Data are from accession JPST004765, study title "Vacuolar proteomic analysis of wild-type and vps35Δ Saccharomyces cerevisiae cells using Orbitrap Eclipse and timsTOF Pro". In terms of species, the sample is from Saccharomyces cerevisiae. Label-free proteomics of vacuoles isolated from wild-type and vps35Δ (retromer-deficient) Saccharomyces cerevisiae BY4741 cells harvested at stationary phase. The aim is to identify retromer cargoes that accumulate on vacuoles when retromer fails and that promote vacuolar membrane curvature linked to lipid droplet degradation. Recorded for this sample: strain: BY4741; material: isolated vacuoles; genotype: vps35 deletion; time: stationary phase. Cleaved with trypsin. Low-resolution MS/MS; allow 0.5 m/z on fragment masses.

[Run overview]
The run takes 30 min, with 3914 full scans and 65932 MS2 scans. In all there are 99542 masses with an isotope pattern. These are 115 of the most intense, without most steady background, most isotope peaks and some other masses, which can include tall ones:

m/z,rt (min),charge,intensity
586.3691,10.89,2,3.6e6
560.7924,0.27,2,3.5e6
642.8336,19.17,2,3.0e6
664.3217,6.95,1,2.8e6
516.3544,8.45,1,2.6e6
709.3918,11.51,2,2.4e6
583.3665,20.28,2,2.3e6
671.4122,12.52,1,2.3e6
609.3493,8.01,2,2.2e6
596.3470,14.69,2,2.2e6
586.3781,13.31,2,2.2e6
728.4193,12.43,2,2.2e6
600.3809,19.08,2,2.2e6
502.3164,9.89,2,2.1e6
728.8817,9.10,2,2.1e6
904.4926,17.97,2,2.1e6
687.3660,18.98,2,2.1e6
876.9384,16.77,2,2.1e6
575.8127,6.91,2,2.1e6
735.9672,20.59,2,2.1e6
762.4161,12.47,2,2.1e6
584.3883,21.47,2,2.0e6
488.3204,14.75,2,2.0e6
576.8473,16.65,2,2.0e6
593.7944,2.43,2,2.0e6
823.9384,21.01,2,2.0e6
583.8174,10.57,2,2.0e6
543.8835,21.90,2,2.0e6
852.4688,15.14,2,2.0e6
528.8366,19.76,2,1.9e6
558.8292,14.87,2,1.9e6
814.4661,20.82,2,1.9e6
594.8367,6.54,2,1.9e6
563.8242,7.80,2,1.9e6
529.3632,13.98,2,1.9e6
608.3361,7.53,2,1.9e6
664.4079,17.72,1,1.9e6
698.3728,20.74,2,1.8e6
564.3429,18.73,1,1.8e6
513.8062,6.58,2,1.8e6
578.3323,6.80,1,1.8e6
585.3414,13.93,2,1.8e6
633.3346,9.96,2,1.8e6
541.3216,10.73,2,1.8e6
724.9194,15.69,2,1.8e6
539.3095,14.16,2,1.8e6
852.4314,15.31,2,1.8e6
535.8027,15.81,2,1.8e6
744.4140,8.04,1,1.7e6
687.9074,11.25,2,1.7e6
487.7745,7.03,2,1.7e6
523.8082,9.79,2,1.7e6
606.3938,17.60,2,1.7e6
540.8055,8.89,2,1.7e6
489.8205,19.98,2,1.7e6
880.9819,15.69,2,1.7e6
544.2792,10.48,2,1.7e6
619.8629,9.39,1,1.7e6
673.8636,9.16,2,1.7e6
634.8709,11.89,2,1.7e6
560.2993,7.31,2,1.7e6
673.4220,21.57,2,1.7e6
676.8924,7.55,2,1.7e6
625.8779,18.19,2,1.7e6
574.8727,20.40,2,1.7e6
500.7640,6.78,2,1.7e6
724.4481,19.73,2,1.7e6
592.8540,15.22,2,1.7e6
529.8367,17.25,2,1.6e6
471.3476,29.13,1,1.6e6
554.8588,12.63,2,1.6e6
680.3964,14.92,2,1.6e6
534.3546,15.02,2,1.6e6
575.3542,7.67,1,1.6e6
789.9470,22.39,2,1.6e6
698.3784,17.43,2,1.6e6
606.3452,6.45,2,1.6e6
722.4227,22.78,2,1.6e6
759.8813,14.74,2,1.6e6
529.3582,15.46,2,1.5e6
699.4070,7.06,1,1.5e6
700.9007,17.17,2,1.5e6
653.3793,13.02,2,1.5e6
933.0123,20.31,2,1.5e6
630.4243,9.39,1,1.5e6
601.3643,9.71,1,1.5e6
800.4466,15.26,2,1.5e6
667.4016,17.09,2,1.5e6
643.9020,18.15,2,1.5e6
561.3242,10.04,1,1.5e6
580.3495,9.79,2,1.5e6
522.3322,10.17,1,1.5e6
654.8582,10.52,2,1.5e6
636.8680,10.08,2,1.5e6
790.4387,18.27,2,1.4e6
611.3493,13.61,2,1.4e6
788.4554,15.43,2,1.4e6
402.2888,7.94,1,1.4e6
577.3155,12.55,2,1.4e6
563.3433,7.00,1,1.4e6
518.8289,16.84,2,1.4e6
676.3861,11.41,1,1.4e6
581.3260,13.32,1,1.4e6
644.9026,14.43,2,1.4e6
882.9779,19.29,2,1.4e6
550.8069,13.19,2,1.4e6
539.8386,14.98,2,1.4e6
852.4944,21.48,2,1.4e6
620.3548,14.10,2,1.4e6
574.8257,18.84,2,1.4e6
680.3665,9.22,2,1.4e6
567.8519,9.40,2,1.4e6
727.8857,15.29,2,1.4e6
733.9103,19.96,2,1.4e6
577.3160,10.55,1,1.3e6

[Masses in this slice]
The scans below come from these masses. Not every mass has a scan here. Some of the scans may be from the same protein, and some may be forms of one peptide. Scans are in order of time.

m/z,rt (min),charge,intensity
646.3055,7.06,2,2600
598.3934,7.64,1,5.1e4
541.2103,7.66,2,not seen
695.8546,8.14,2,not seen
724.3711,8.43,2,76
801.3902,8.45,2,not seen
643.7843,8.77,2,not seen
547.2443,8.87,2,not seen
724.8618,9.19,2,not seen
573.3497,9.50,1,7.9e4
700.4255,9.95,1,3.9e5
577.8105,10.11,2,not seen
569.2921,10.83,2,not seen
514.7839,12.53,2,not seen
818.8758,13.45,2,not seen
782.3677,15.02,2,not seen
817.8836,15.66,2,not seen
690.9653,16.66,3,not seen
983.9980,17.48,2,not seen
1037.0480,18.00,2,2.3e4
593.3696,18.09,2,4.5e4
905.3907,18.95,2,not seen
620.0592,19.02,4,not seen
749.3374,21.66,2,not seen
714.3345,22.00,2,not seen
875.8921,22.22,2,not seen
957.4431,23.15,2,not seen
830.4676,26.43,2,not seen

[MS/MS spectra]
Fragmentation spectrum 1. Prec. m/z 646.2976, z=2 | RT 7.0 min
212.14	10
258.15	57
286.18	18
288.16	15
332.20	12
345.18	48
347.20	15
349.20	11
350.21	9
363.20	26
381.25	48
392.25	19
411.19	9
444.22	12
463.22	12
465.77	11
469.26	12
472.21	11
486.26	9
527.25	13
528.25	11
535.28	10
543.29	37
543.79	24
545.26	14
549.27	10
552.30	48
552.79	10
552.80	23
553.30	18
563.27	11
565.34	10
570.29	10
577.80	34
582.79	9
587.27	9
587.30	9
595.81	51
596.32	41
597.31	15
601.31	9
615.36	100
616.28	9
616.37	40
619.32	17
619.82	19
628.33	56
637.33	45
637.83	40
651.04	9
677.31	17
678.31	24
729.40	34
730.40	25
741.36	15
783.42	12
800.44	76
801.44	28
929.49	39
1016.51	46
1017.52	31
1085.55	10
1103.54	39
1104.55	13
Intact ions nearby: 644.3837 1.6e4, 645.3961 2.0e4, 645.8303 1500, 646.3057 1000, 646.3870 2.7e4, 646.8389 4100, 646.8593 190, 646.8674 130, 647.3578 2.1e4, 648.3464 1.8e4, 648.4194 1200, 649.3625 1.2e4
Assignments: 381.25 y3 +FSK, 615.36 y5 +PH, 729.40 y6 +N, 800.44 y7 +A, 929.49 y8 +E, 1016.51 y9 +S, 1103.54 y10 +S, 552.30 y10++, 595.81 y11++ +S, 363.20 b4, 563.27 b6 +EA, 677.31 b7 +N, 783.42 y7-NH3, 1085.55 y10-H2O, 258.15 b3-H2O, 345.18 b4-H2O, 545.26 b6-H2O, 535.28 a6, 637.33 prec-H2O++, 616.28 y5 isotope, 801.44 y7 isotope, 1017.52 y9 isotope, 1104.55 y10 isotope
Candidates, best first: {"TSSSEANPHFSK": "99%"}
From: Regulatory protein CAT8 (CAT8, P39113)

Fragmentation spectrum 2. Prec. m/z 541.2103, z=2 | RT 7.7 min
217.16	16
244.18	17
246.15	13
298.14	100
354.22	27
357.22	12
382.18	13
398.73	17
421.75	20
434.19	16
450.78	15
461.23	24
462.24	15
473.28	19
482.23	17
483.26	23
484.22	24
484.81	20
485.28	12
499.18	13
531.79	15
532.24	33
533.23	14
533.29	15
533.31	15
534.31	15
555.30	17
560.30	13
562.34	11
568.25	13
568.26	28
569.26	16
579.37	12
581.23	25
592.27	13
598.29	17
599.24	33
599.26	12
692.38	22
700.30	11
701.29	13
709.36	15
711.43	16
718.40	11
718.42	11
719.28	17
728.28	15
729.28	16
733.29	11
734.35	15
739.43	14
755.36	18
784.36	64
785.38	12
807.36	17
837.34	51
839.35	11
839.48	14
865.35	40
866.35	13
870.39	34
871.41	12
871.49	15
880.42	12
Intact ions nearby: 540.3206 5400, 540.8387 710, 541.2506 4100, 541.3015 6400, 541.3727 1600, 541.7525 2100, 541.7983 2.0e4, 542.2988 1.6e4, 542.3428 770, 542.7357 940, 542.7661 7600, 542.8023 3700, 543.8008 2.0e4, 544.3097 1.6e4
Assignments: 217.16 y2 +PT, 354.22 y3 +H, 483.26 y4 +E, 598.29 y5 +D, 784.36 y6 +W, 461.23 y7++ +H, 298.14 b2 +C[Carbamidomethyl]H, 484.22 b3 +W, 599.24 b4 +D, 728.28 b5 +E, 865.35 b6 +H, 581.23 b4-H2O, 532.24 prec-H2O++, 785.38 y6 isotope, 866.35 b6 isotope
Candidates, best first: {"C[Carbamidomethyl]HWDEHPT": "99%"}
From: Transmembrane 9 superfamily member 1 (EMP70, P32802)

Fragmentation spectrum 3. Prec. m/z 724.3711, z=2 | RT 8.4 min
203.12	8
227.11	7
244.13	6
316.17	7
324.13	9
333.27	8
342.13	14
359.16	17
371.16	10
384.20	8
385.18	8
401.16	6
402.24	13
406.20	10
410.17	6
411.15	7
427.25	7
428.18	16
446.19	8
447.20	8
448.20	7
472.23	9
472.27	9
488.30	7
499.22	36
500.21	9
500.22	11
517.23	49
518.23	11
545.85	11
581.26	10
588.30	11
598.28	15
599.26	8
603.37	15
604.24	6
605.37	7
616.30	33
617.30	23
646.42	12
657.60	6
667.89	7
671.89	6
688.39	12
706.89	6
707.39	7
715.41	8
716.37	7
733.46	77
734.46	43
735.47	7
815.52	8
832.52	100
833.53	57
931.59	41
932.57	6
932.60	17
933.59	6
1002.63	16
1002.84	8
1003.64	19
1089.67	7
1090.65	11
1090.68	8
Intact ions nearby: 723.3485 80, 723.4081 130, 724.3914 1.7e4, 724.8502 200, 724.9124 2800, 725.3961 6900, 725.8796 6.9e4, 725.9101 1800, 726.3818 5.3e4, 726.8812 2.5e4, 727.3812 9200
Assignments: 646.42 y5, 733.46 y6 +S, 832.52 y7 +V, 931.59 y8 +V, 1002.63 y9 +A, 1089.67 y10 +S, 244.13 b2 +DQ, 359.16 b3 +D, 446.19 b4 +S, 517.23 b5 +A, 616.30 b6 +V, 427.25 y3-H2O, 815.52 y7-NH3, 227.11 b2-NH3, 342.13 b3-NH3, 428.18 b4-H2O, 499.22 b5-H2O, 598.28 b6-H2O, 588.30 a6, 518.23 b5 isotope, 734.46 y6 isotope, 833.53 y7 isotope, 932.57 y8 isotope
Candidates, best first: {"DQDSAVVSSNIK[Carbamidomethyl]K": "65%", "something unlisted": "35%"}
From: Cytochrome b-c1 complex subunit 2, mitochondrial (QCR2, P07257), if the peptide is right

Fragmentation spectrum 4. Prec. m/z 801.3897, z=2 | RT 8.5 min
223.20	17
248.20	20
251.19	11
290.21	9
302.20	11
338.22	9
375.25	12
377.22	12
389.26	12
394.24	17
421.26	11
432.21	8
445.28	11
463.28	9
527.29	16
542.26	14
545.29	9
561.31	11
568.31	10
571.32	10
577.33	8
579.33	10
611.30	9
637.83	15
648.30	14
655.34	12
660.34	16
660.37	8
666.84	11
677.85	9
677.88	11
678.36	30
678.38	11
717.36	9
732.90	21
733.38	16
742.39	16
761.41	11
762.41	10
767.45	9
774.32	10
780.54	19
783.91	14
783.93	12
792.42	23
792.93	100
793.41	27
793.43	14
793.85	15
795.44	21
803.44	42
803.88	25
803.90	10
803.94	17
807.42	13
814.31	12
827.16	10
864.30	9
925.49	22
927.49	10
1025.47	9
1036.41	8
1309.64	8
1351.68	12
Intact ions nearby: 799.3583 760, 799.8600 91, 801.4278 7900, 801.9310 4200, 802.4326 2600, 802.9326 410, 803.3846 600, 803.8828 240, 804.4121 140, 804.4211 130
Assignments: 248.20 y2 +TK, 463.28 y4 +NT, 577.33 y5 +N, 678.36 y6 +T, 807.42 y7 +E, 1351.68 y12, 732.90 y13++ +L, 251.19 b2 +HL, 338.22 b3 +S, 568.31 b5 +TE, 795.44 b7 +NL, 1025.47 b9 +ET, 445.28 y4-H2O, 660.34 y6-H2O, 421.26 b4-H2O, 223.20 a2, 792.42 prec-H2O++
Candidates, best first: {"HLSTENLETNNTTK": "99%"}
From: Regulatory protein CAT8 (CAT8, P39113)

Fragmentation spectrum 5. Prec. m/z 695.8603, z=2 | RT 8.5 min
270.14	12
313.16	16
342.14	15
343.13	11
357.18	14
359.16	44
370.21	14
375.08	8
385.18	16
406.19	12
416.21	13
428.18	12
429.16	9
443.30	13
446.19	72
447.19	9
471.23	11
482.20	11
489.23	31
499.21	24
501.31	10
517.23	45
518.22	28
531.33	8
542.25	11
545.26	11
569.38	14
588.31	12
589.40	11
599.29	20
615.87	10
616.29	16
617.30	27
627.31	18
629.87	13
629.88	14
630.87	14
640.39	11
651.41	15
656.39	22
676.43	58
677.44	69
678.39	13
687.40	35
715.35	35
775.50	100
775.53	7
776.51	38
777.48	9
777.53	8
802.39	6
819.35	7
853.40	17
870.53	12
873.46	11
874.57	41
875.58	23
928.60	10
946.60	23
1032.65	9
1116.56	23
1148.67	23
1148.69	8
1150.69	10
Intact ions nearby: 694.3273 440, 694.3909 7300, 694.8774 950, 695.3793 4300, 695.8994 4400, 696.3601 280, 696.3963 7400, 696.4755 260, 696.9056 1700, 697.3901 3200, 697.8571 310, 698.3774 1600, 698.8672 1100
Assignments: 589.40 y5, 676.43 y6 +S, 775.50 y7 +V, 874.57 y8 +V, 1032.65 y10 +SA, 359.16 b3 +DQD, 446.19 b4 +S, 517.23 b5 +A, 616.29 b6 +V, 715.35 b7 +V, 802.39 b8 +S, 1116.56 b11 +SNI, 928.60 y9-NH3, 342.14 b3-NH3, 428.18 b4-H2O, 499.21 b5-H2O, 599.29 b6-NH3, 489.23 a5, 588.31 a6, 447.19 b4 isotope, 875.58 y8 isotope
Candidates, best first: {"DQDSAVVSSNIKK": "99%"}
From: Cytochrome b-c1 complex subunit 2, mitochondrial (QCR2, P07257)

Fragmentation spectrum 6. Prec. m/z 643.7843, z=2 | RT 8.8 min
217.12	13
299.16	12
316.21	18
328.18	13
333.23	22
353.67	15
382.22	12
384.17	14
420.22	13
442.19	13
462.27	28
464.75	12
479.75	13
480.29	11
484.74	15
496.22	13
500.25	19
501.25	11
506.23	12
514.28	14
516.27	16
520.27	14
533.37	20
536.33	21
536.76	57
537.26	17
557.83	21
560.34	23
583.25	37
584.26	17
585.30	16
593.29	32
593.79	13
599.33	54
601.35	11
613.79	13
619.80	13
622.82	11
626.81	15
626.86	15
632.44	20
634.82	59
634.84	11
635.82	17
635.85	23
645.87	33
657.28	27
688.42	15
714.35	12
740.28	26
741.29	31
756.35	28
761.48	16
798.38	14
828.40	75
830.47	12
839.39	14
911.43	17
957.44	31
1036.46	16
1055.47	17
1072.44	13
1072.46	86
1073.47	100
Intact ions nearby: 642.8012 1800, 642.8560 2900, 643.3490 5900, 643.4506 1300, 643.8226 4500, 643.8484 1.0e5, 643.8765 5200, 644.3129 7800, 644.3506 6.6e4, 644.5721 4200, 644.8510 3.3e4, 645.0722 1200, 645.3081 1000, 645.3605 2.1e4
Assignments: 333.23 y2 +WK, 462.27 y3 +E, 599.33 y4 +H, 714.35 y5 +D, 828.40 y6 +N, 957.44 y7 +E, 1072.46 y8 +D, 536.76 y8++, 593.29 y9++ +I, 688.42 b6, 316.21 y2-NH3, 1055.47 y8-NH3, 634.82 prec-H2O++
Candidates, best first: {"TIDENDHEWK": "99%"}
From: 27S pre-rRNA (guanosine(2922)-2'-O)-methyltransferase (SPB1, P25582)

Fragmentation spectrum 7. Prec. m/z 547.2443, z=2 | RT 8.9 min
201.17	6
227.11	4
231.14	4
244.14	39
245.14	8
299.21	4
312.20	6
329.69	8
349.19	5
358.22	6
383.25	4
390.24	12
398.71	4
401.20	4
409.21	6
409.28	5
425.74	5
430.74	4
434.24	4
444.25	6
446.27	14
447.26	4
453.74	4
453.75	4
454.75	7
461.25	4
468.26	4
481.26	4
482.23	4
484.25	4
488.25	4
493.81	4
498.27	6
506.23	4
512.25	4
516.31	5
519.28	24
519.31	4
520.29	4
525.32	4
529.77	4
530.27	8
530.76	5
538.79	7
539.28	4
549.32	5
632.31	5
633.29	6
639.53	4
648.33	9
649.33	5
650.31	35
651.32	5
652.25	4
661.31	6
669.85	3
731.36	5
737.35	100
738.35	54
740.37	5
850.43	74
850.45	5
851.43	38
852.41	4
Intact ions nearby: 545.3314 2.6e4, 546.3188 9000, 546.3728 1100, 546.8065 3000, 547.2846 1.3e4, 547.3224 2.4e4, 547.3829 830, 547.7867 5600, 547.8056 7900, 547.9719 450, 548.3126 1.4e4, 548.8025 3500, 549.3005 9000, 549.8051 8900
Assignments: 390.24 y3 +NEK, 519.28 y4 +E, 650.31 y5 +M, 737.35 y6 +S, 850.43 y7 +L, 244.14 b2 +DQ, 444.25 b4 +LS, 632.31 y5-H2O, 633.29 y5-NH3, 227.11 b2-NH3, 651.32 y5 isotope, 738.35 y6 isotope
Candidates, best first: {"DQLSMENEK": "99%"}
From: Regulatory protein CAT8 (CAT8, P39113)

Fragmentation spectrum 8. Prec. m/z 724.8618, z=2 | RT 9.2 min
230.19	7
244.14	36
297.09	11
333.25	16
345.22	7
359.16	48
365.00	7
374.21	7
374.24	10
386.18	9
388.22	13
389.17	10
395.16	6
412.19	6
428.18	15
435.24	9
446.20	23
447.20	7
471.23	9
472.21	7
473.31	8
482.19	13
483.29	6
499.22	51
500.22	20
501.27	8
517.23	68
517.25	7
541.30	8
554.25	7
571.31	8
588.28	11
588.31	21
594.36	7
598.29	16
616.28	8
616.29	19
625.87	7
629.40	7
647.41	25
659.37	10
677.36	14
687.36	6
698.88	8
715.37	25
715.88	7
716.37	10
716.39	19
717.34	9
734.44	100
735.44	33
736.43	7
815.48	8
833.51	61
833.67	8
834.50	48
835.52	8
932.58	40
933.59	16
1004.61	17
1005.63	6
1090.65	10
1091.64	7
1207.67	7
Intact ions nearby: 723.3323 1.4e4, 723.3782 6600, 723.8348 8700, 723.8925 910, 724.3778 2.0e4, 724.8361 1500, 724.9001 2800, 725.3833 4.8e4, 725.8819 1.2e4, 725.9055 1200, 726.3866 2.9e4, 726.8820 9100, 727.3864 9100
Compared with scan 5, this peptide measures about 58.00 Da heavier. The peaks in common include scan 5's b3, b4, b5, b6 and b7. Shifted by that mass: that scan's y5 to 647.41, y6 to 734.44, y7 to 833.51, y8 to 932.58, y10 to 1090.65.
Assignments: 333.25 y2 +K[Carboxymethyl]K, 647.41 y5 +SNI, 734.44 y6 +S, 833.51 y7 +V, 932.58 y8 +V, 1090.65 y10 +SA, 244.14 b2 +DQ, 359.16 b3 +D, 446.20 b4 +S, 517.23 b5 +A, 616.29 b6 +V, 715.37 b7 +V, 629.40 y5-H2O, 815.48 y7-H2O, 594.36 y11-H2O++, 428.18 b4-H2O, 499.22 b5-H2O, 598.29 b6-H2O, 588.31 a6, 687.36 a7, 715.88 prec-H2O++, 447.20 b4 isotope, 735.44 y6 isotope, 933.59 y8 isotope, 1091.64 y10 isotope
Candidates, best first: {"DQDSAVVSSNIK[Carboxymethyl]K": "60%", "something unlisted": "40%"}
From: Cytochrome b-c1 complex subunit 2, mitochondrial (QCR2, P07257), if the peptide is right

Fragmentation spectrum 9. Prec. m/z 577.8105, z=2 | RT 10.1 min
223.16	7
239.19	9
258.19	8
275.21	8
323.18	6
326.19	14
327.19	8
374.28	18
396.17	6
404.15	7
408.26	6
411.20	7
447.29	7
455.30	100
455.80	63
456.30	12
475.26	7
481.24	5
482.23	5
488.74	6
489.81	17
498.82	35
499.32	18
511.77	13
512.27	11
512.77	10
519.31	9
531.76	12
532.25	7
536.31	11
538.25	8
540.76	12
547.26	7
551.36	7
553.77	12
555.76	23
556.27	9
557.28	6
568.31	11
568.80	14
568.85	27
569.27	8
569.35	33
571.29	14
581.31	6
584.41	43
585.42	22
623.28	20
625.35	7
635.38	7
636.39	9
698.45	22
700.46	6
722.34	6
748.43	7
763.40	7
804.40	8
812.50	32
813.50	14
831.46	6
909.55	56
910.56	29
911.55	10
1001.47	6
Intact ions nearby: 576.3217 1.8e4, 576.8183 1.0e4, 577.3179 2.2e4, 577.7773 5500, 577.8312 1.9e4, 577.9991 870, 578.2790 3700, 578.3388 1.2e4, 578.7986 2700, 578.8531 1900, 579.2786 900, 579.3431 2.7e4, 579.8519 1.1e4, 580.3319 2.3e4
Assignments: 275.21 y2 +QK, 374.28 y3 +V, 584.41 y5 +PL, 698.45 y6 +N, 812.50 y7 +N, 909.55 y8 +P, 455.30 y8++, 498.82 y9++ +S, 571.29 b6, 258.19 y2-NH3, 489.81 y9-H2O++, 326.19 b4-NH3, 763.40 b8-H2O, 568.85 prec-H2O++, 813.50 y7 isotope, 910.56 y8 isotope
Candidates, best first: {"TGSPNNPLVQK": "99%"}
From: Actin-related protein 7 (ARP7, Q12406)

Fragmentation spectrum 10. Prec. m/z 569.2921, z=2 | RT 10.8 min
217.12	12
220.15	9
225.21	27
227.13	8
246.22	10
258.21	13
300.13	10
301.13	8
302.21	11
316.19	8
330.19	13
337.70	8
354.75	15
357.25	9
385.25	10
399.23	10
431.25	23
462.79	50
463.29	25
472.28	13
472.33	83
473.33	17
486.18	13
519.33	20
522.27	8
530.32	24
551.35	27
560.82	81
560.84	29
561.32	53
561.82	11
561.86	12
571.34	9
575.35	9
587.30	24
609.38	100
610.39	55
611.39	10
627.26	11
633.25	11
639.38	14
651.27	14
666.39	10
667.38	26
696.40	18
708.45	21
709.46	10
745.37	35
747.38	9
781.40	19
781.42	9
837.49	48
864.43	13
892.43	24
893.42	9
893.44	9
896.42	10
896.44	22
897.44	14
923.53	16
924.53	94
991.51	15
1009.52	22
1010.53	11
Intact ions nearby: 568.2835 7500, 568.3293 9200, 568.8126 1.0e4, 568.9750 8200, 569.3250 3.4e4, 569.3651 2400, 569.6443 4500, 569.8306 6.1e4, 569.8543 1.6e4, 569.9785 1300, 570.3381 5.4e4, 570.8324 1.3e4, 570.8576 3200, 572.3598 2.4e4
Assignments: 246.22 y2 +VK, 551.35 y5 +SAF, 666.39 y6 +D, 781.40 y7 +D, 896.44 y8 +D, 1009.52 y9 +L, 357.25 b3 +KLD, 472.33 b4 +D, 587.30 b5 +D, 745.37 b7 +SA, 892.43 b8 +F, 991.51 b9 +V, 225.21 b2-NH3, 473.33 b4 isotope, 893.42 b8 isotope, 897.44 y8 isotope, 1010.53 y9 isotope
Candidates, best first: {"KLDDDSAFVK": "99%"}
From: Regulatory protein CAT8 (CAT8, P39113)

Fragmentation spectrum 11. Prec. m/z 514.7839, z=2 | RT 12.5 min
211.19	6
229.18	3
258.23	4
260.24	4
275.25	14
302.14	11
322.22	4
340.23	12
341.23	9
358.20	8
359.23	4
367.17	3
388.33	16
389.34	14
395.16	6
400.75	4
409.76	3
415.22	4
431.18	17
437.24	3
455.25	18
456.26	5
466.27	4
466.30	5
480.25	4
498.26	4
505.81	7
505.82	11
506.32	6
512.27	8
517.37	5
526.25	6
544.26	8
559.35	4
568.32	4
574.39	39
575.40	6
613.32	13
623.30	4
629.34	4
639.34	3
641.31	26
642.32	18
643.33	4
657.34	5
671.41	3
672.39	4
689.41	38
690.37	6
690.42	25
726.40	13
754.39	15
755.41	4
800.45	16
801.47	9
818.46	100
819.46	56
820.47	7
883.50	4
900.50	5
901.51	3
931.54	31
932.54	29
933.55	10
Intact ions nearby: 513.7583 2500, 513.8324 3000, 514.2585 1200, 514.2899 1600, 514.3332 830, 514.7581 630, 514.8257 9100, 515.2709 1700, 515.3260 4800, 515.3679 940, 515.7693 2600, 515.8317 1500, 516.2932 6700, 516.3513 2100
Assignments: 275.25 y2 +KK, 388.33 y3 +L, 517.37 y4 +E, 574.39 y5 +G, 689.41 y6 +D, 818.46 y7 +E, 409.76 y7++, 931.54 y8 +L, 466.30 y8++, 211.19 b2 +PL, 340.23 b3 +E, 455.25 b4 +D, 512.27 b5 +G, 641.31 b6 +E, 754.39 b7 +L, 258.23 y2-NH3, 671.41 y6-H2O, 672.39 y6-NH3, 800.45 y7-H2O, 322.22 b3-H2O, 437.24 b4-H2O, 623.30 b6-H2O, 613.32 a6, 726.40 a7, 505.82 prec-H2O++, 456.26 b4 isotope, 575.40 y5 isotope, 690.37 y6 isotope, 755.41 b7 isotope, 819.46 y7 isotope
Candidates, best first: {"PLEDGELKK": "99%"}
From: CAAX prenyl protease 1 (STE24, P47154)

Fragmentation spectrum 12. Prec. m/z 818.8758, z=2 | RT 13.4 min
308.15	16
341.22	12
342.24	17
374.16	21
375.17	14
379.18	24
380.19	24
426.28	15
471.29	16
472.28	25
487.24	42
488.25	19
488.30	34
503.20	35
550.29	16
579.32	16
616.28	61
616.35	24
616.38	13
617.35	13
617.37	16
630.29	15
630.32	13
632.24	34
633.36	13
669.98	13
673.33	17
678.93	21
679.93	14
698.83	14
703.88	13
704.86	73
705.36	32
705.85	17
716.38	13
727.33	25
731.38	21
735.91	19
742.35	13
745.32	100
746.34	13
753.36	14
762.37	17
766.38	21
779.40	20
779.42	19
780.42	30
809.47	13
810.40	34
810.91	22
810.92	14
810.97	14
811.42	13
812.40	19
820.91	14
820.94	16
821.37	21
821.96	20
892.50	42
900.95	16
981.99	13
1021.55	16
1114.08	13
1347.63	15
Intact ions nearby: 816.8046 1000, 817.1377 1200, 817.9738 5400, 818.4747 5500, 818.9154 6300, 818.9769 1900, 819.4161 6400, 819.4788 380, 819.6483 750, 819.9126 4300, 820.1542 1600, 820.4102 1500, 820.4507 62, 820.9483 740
Assignments: 341.22 y3 +HGK, 488.30 y4 +F, 616.38 y5 +Q, 779.40 y6 +Y, 892.50 y7 +I, 1021.55 y8 +E, 704.86 y11++ +EEE, 487.24 b4, 745.32 b6 +EE, 471.29 y4-NH3, 727.33 b6-H2O, 762.37 y6-NH3 or y12++, 746.34 b6 isotope
Candidates, best first: {"IDEEEEIYQFHGK": "99%"}
From: Protein PER1 (PER1, P25625)

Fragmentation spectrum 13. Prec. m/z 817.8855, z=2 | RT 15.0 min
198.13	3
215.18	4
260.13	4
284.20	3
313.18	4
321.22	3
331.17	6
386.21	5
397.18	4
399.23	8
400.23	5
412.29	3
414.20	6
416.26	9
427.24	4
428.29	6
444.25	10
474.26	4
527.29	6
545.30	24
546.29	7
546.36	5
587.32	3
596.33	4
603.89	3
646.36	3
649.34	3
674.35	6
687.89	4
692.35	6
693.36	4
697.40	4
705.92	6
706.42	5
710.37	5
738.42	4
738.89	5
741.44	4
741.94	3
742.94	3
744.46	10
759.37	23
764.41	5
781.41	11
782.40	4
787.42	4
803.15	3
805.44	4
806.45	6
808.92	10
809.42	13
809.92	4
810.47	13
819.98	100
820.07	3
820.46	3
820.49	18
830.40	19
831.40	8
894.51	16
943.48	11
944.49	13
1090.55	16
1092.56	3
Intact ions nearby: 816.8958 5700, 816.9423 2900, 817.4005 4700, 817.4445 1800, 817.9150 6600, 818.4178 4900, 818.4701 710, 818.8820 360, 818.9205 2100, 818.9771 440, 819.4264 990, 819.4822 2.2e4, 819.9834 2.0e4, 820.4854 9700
Assignments: 284.20 y2 +HK, 759.37 y7, 830.40 y8 +A, 943.48 y9 +L, 1090.55 y10 +F, 596.33 y11++ +T, 710.37 y13++ +DL, 738.89 y14++ +G, 331.17 b4, 444.25 b5 +L, 545.30 b6 +T, 692.35 b7 +F, 805.44 b8 +L, 741.44 y7-H2O, 198.13 b3-H2O, 313.18 b4-H2O, 527.29 b6-H2O, 674.35 b7-H2O, 787.42 b8-H2O, 416.26 a5, 808.92 prec-H2O++, 546.29 b6 isotope, 693.36 b7 isotope, 831.40 y8 isotope
Candidates, best first: {"ASGDLTFLASDSGEHK": "99%"}
From: Protein ERP1 (ERP1, Q05359)

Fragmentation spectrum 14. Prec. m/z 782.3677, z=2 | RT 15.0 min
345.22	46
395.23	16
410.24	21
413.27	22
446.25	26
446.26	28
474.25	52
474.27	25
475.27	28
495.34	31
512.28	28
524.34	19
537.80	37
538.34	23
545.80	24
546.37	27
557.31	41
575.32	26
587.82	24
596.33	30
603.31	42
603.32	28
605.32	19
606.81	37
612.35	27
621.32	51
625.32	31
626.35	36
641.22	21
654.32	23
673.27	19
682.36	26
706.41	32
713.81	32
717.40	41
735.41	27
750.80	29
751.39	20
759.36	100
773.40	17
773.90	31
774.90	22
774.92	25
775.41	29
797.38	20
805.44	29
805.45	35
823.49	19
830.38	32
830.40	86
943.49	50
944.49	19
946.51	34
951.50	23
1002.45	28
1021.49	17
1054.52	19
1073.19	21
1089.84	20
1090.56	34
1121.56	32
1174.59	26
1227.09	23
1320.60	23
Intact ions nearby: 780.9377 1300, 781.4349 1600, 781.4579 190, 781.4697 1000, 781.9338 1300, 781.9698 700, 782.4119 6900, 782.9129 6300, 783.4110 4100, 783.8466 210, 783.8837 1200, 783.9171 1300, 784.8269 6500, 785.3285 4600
Relative to scan 13, the neutral mass is about 71.04 Da lighter. Shared peaks include scan 13's y7, y8, y9, y10 and y11++. Shifted by that mass: that scan's b6 to 474.25 (b5 here), b7 to 621.32 (b6 here).
Assignments: 413.27 y3 +EHK, 557.31 y5 +SG, 759.36 y7 +SD, 830.40 y8 +A, 943.49 y9 +L, 1090.56 y10 +F, 545.80 y10++, 596.33 y11++ +T, 474.25 b5, 621.32 b6 +F, 805.45 b8 +LA, 395.23 y3-H2O, 654.32 y6-H2O, 1174.59 y11-NH3, 603.31 b6-H2O, 345.22 a4, 446.26 a5, 773.40 prec-H2O++, 944.49 y9 isotope
Candidates, best first: {"SGDLTFLASDSGEHK": "99%"}
From: Protein ERP1 (ERP1, Q05359)

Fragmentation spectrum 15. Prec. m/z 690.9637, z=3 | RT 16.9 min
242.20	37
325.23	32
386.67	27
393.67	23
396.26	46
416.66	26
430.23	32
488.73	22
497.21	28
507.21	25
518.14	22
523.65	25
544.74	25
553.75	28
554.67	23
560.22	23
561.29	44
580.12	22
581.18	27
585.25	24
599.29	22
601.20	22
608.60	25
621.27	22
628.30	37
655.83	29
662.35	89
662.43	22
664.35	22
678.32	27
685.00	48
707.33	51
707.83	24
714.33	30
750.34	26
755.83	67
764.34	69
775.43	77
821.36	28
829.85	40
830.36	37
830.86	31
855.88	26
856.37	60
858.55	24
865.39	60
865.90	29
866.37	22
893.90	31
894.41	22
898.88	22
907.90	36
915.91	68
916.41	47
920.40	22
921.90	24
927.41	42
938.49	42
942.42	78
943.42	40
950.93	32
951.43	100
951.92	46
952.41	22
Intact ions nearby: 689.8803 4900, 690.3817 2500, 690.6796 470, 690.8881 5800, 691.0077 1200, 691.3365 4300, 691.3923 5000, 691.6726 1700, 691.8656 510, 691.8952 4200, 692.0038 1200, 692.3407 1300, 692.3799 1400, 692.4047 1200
Assignments: nothing assigned
Candidates, best first: unassigned

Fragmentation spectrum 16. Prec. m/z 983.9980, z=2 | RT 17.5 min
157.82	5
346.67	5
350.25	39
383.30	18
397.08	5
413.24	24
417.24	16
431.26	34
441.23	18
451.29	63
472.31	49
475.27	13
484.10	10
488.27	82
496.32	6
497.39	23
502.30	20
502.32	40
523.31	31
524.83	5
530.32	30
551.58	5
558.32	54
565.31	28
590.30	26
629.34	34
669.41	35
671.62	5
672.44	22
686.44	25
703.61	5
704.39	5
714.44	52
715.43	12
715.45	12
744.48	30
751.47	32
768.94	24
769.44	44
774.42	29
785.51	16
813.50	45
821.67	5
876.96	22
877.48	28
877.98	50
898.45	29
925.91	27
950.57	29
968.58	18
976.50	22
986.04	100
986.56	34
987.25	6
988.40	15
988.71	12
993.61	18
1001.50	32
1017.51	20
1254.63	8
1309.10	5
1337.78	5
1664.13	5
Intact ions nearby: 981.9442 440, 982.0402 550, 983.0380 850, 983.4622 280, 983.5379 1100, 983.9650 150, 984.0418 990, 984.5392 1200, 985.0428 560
Assignments: 475.27 y3 +NWR, 590.30 y4 +D, 774.42 y6 +AL, 1017.51 y8 +EN, 768.94 y13++, 876.96 y15++ +SE, 431.26 b4, 530.32 b5 +V, 714.44 b7 +AL, 813.50 b8 +V, 950.57 b9 +H, 413.24 b4-H2O, 502.32 a5, 686.44 a7, 785.51 a8, 715.43 b7 isotope
Candidates, best first: {"ITSEVALVHENALDNWR": "99%"}
From: Regulatory protein CAT8 (CAT8, P39113)

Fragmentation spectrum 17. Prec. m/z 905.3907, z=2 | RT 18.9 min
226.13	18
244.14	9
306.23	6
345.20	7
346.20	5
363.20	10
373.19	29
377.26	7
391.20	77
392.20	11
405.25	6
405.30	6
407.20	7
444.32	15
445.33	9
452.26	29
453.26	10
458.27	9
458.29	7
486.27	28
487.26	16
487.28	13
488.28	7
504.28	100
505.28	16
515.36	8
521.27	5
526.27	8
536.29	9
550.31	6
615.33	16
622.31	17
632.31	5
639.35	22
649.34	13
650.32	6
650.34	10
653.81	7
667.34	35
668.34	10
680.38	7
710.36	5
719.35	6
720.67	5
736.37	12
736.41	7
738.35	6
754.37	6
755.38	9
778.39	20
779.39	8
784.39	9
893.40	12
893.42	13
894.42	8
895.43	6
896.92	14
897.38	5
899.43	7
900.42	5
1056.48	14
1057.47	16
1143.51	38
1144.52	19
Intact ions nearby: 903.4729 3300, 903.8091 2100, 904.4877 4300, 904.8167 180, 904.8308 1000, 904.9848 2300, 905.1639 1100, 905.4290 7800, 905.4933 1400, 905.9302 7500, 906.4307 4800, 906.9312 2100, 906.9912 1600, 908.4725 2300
Assignments: 452.26 y3 +YNR, 615.33 y4 +Y, 778.39 y5 +Y, 893.42 y6 +D, 1056.48 y7 +Y, 1143.51 y8 +S, 653.81 y9++ +Y, 710.36 y10++ +L, 244.14 b2 +EN, 391.20 b3 +F, 504.28 b4 +L, 667.34 b5 +Y, 754.37 b6 +S, 226.13 b2-H2O, 373.19 b3-H2O, 486.27 b4-H2O, 649.34 b5-H2O, 736.37 b6-H2O, 899.43 b7-H2O, 363.20 a3, 639.35 a5, 392.20 b3 isotope, 453.26 y3 isotope, 505.28 b4 isotope, 668.34 b5 isotope, 779.39 y5 isotope, 894.42 y6 isotope, 1144.52 y8 isotope
Candidates, best first: {"ENFLYSYDYYYNR": "99%"}
From: Transmembrane 9 superfamily member 1 (EMP70, P32802)

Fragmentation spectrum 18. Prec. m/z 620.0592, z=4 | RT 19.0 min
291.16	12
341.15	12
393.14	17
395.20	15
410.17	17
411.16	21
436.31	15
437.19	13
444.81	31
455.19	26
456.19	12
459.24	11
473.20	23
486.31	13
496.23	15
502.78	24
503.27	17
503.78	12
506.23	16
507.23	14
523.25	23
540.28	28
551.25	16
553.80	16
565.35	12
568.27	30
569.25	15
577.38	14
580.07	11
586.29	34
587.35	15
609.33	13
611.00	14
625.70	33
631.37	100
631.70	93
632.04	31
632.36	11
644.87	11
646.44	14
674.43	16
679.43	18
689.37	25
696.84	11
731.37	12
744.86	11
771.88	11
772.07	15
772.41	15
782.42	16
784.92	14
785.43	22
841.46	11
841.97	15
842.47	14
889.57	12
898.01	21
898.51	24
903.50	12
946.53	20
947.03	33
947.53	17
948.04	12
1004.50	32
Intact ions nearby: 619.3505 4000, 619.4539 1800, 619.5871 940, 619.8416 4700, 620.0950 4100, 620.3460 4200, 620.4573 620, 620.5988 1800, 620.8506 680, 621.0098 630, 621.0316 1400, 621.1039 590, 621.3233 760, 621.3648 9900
Assignments: 689.37 y5, 1004.50 y8 +PSM, 784.92 y13++, 841.46 y14++ +L, 898.01 y15++ +L, 946.53 y16++ +P, 631.37 y16+++, 473.20 b4, 586.29 b5 +I, 341.15 b3-H2O, 568.27 b5-H2O, 569.25 b5-H2O isotope, 587.35 b5 isotope
Candidates, best first: {"ENDNIPLLVNHLTPSMNYQHK": "99%"}
From: Transmembrane 9 superfamily member 1 (EMP70, P32802)

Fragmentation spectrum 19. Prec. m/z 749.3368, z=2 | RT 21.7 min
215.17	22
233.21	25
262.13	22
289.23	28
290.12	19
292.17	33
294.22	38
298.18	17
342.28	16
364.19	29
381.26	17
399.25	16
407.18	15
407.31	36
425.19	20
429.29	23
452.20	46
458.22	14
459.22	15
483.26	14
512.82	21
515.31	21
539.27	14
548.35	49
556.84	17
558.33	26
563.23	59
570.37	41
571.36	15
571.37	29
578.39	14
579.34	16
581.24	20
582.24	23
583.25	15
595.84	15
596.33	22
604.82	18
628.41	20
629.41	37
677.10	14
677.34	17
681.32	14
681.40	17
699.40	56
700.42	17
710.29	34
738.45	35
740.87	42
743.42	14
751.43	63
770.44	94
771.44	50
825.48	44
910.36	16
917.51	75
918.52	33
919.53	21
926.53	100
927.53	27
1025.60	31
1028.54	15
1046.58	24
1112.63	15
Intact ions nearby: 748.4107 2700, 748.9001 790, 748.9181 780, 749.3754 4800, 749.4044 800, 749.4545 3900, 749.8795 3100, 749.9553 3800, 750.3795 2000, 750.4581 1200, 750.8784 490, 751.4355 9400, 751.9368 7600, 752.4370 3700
Assignments: 294.22 y2 +FK, 407.31 y3 +L, 570.37 y4 +Y, 699.40 y5 +E, 770.44 y6 +A, 917.51 y7 +F, 604.82 y9++ +YQ, 290.12 b2 +EC[Carbamidomethyl], 581.24 b4 +YQ, 681.40 y5-H2O, 1028.54 y8-NH3, 563.23 b4-H2O, 710.29 b5-H2O, 910.36 b7-H2O, 262.13 a2, 425.19 a3, 571.36 y4 isotope, 700.42 y5 isotope, 771.44 y6 isotope, 918.52 y7 isotope
Candidates, best first: {"EC[Carbamidomethyl]YQFAEYLFK": "99%"}
From: Actin-related protein 7 (ARP7, Q12406)

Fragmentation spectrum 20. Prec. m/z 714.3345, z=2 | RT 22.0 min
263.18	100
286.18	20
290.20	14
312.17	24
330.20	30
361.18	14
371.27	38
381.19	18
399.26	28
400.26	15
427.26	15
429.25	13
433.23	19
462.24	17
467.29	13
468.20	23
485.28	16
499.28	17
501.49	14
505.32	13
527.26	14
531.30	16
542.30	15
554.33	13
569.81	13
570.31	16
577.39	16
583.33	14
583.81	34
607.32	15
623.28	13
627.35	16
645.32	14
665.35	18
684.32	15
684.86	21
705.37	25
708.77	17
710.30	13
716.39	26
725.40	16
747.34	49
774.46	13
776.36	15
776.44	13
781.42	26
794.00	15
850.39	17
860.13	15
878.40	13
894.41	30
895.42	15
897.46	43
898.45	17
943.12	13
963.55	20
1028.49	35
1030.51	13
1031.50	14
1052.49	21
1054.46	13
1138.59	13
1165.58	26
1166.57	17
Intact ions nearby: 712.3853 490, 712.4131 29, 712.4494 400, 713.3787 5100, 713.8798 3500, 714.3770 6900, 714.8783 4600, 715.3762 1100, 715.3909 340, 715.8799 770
Assignments: 263.18 y2 +PF, 433.23 y4 +GL, 627.35 y11++, 312.17 b3 +SSH, 399.26 b4 +S, 747.34 b7 +NAY, 894.41 b8 +F, 1052.49 b10 +TG, 1165.58 b11 +L, 381.19 b4-H2O, 371.27 a4, 485.28 a5, 705.37 prec-H2O++, 895.42 b8 isotope, 1166.57 b11 isotope
Candidates, best first: {"SSHSNAYFTGLPF": "99%"}
From: CAAX prenyl protease 1 (STE24, P47154)

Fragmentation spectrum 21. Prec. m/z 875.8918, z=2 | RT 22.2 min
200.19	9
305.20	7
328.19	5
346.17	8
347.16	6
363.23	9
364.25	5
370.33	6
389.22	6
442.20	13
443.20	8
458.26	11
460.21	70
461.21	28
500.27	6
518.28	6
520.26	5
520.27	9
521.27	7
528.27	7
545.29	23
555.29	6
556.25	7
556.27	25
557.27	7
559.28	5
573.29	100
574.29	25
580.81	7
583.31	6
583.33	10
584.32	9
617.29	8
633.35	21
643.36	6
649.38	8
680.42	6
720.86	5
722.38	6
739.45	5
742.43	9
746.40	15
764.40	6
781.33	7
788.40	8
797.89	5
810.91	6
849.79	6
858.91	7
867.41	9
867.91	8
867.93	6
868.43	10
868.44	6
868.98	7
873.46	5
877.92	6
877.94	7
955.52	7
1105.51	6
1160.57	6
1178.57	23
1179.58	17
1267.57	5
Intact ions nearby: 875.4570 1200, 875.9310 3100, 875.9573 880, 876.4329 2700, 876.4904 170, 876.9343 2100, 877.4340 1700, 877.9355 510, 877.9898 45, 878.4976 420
Assignments: 520.27 y4, 633.35 y5 +L, 1178.57 y9, 346.17 b3 +DTE, 460.21 b4 +N, 573.29 b5 +L, 1160.57 y9-H2O, 328.19 b3-H2O, 442.20 b4-H2O, 555.29 b5-H2O, 556.27 b5-NH3, 545.29 a5, 461.21 b4 isotope, 557.27 b5-NH3 isotope, 574.29 b5 isotope, 1179.58 y9 isotope
Candidates, best first: {"DTENLPDWFLEDEK": "90%"}
From: 27S pre-rRNA (guanosine(2922)-2'-O)-methyltransferase (SPB1, P25582)

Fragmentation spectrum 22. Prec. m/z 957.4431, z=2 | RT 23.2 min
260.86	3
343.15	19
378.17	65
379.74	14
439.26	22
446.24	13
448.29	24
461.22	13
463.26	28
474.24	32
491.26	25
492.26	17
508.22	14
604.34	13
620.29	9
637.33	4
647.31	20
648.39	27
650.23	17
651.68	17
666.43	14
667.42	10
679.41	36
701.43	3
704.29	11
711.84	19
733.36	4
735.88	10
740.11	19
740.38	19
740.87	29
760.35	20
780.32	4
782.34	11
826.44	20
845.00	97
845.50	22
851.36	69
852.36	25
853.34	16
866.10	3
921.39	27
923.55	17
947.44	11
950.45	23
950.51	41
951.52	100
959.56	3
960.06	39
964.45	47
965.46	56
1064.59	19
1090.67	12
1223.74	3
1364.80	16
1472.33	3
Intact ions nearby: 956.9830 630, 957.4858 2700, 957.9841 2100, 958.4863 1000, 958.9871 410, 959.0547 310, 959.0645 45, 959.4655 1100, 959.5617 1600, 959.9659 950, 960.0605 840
Assignments: 439.26 y3 +EYK, 740.38 y6 +SDV, 950.51 y8 +PI, 826.44 y14++, 378.17 b3 +DFD, 491.26 b4 +I, 620.29 b5 +E, 780.32 b6 +C[Carbamidomethyl], 851.36 b7 +A, 964.45 b8 +L, 463.26 a4, 852.36 b7 isotope
Candidates, best first: {"DFDIEC[Carbamidomethyl]ALPISDVEYK": "99%"}
From: Regulatory protein CAT8 (CAT8, P39113)

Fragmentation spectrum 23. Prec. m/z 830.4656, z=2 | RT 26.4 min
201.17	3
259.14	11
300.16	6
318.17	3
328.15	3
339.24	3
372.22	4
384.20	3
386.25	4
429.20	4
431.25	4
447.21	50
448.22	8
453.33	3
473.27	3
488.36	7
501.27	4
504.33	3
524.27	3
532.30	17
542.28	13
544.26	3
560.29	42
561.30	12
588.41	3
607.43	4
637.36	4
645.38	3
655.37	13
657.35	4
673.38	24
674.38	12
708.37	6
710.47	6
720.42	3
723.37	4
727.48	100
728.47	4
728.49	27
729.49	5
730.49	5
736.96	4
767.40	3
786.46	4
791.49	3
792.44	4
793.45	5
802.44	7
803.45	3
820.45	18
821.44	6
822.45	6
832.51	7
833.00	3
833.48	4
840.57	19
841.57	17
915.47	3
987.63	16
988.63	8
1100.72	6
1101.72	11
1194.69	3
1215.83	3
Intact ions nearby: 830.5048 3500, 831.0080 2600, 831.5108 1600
Assignments: 727.48 y6, 840.57 y7 +I, 987.63 y8 +F, 1100.72 y9 +L, 607.43 y10++ +I, 318.17 b3 +STE, 447.21 b4 +E, 560.29 b5 +I, 673.38 b6 +L, 820.45 b7 +F, 259.14 y2-NH3, 372.22 y3-NH3, 710.47 y6-NH3, 300.16 b3-H2O, 429.20 b4-H2O, 542.28 b5-H2O, 655.37 b6-H2O, 802.44 b7-H2O, 915.47 b8-H2O, 532.30 a5, 645.38 a6, 792.44 a7, 448.22 b4 isotope, 561.30 b5 isotope, 674.38 b6 isotope, 728.47 y6 isotope, 803.45 b7-H2O isotope, 821.44 b7 isotope, 988.63 y8 isotope
Candidates, best first: {"STEEILFIPQLLTR": "99%"}
From: Regulatory protein CAT8 (CAT8, P39113)

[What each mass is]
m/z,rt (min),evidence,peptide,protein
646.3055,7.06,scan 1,TSSSEANPHFSK,CAT8
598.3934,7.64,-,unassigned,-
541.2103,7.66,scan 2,C[Carbamidomethyl]HWDEHPT,EMP70
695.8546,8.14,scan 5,DQDSAVVSSNIKK,QCR2
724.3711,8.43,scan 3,DQDSAVVSSNIK[Carbamidomethyl]K (uncertain),"QCR2, if the peptide is right"
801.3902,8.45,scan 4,HLSTENLETNNTTK,CAT8
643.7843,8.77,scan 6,TIDENDHEWK,SPB1
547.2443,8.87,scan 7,DQLSMENEK,CAT8
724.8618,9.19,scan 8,DQDSAVVSSNIK[Carboxymethyl]K (uncertain),"QCR2, if the peptide is right"
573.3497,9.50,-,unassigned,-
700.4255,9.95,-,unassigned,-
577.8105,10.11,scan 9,TGSPNNPLVQK,ARP7
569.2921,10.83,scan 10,KLDDDSAFVK,CAT8
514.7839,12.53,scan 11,PLEDGELKK,STE24
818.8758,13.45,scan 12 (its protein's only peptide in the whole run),IDEEEEIYQFHGK,PER1 (rests on one peptide)
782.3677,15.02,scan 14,SGDLTFLASDSGEHK,ERP1
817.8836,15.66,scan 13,ASGDLTFLASDSGEHK,ERP1
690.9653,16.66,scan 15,unassigned,-
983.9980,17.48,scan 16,ITSEVALVHENALDNWR,CAT8
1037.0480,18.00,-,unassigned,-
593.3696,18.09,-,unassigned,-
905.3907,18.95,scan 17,ENFLYSYDYYYNR,EMP70
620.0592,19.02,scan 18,ENDNIPLLVNHLTPSMNYQHK,EMP70
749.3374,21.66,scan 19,EC[Carbamidomethyl]YQFAEYLFK,ARP7
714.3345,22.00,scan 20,SSHSNAYFTGLPF,STE24
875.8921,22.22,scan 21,DTENLPDWFLEDEK,SPB1
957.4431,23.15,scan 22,DFDIEC[Carbamidomethyl]ALPISDVEYK,CAT8
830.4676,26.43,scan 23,STEEILFIPQLLTR,CAT8

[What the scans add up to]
- Scans 1, 4, 7, 10, 16, 22 and 23: 7 peptides of Regulatory protein CAT8 (CAT8, P39113). These scans cover residues 33-44, 281-294, 342-351, 435-448, 607-631 and 676-692 of its 1433 residues.
- Scans 2, 17 and 18: 3 peptides of Transmembrane 9 superfamily member 1 (EMP70, P32802). These scans cover residues 35-55, 67-79 and 500-507 of its 667 residues.
- Scans 6 and 21: 2 peptides of 27S pre-rRNA (guanosine(2922)-2'-O)-methyltransferase (SPB1, P25582). These scans cover residues 279-288 and 691-704 of its 841 residues.
- Scans 9 and 19: 2 peptides of Actin-related protein 7 (ARP7, Q12406). These scans cover residues 277-287 and 305-315 of its 477 residues.
- Scans 11 and 20: 2 peptides of CAAX prenyl protease 1 (STE24, P47154). These scans cover residues 226-234 and 259-271 of its 453 residues.
- Scans 13 and 14: 2 peptides of Protein ERP1 (ERP1, Q05359). These scans cover residues 92-107 of its 219 residues.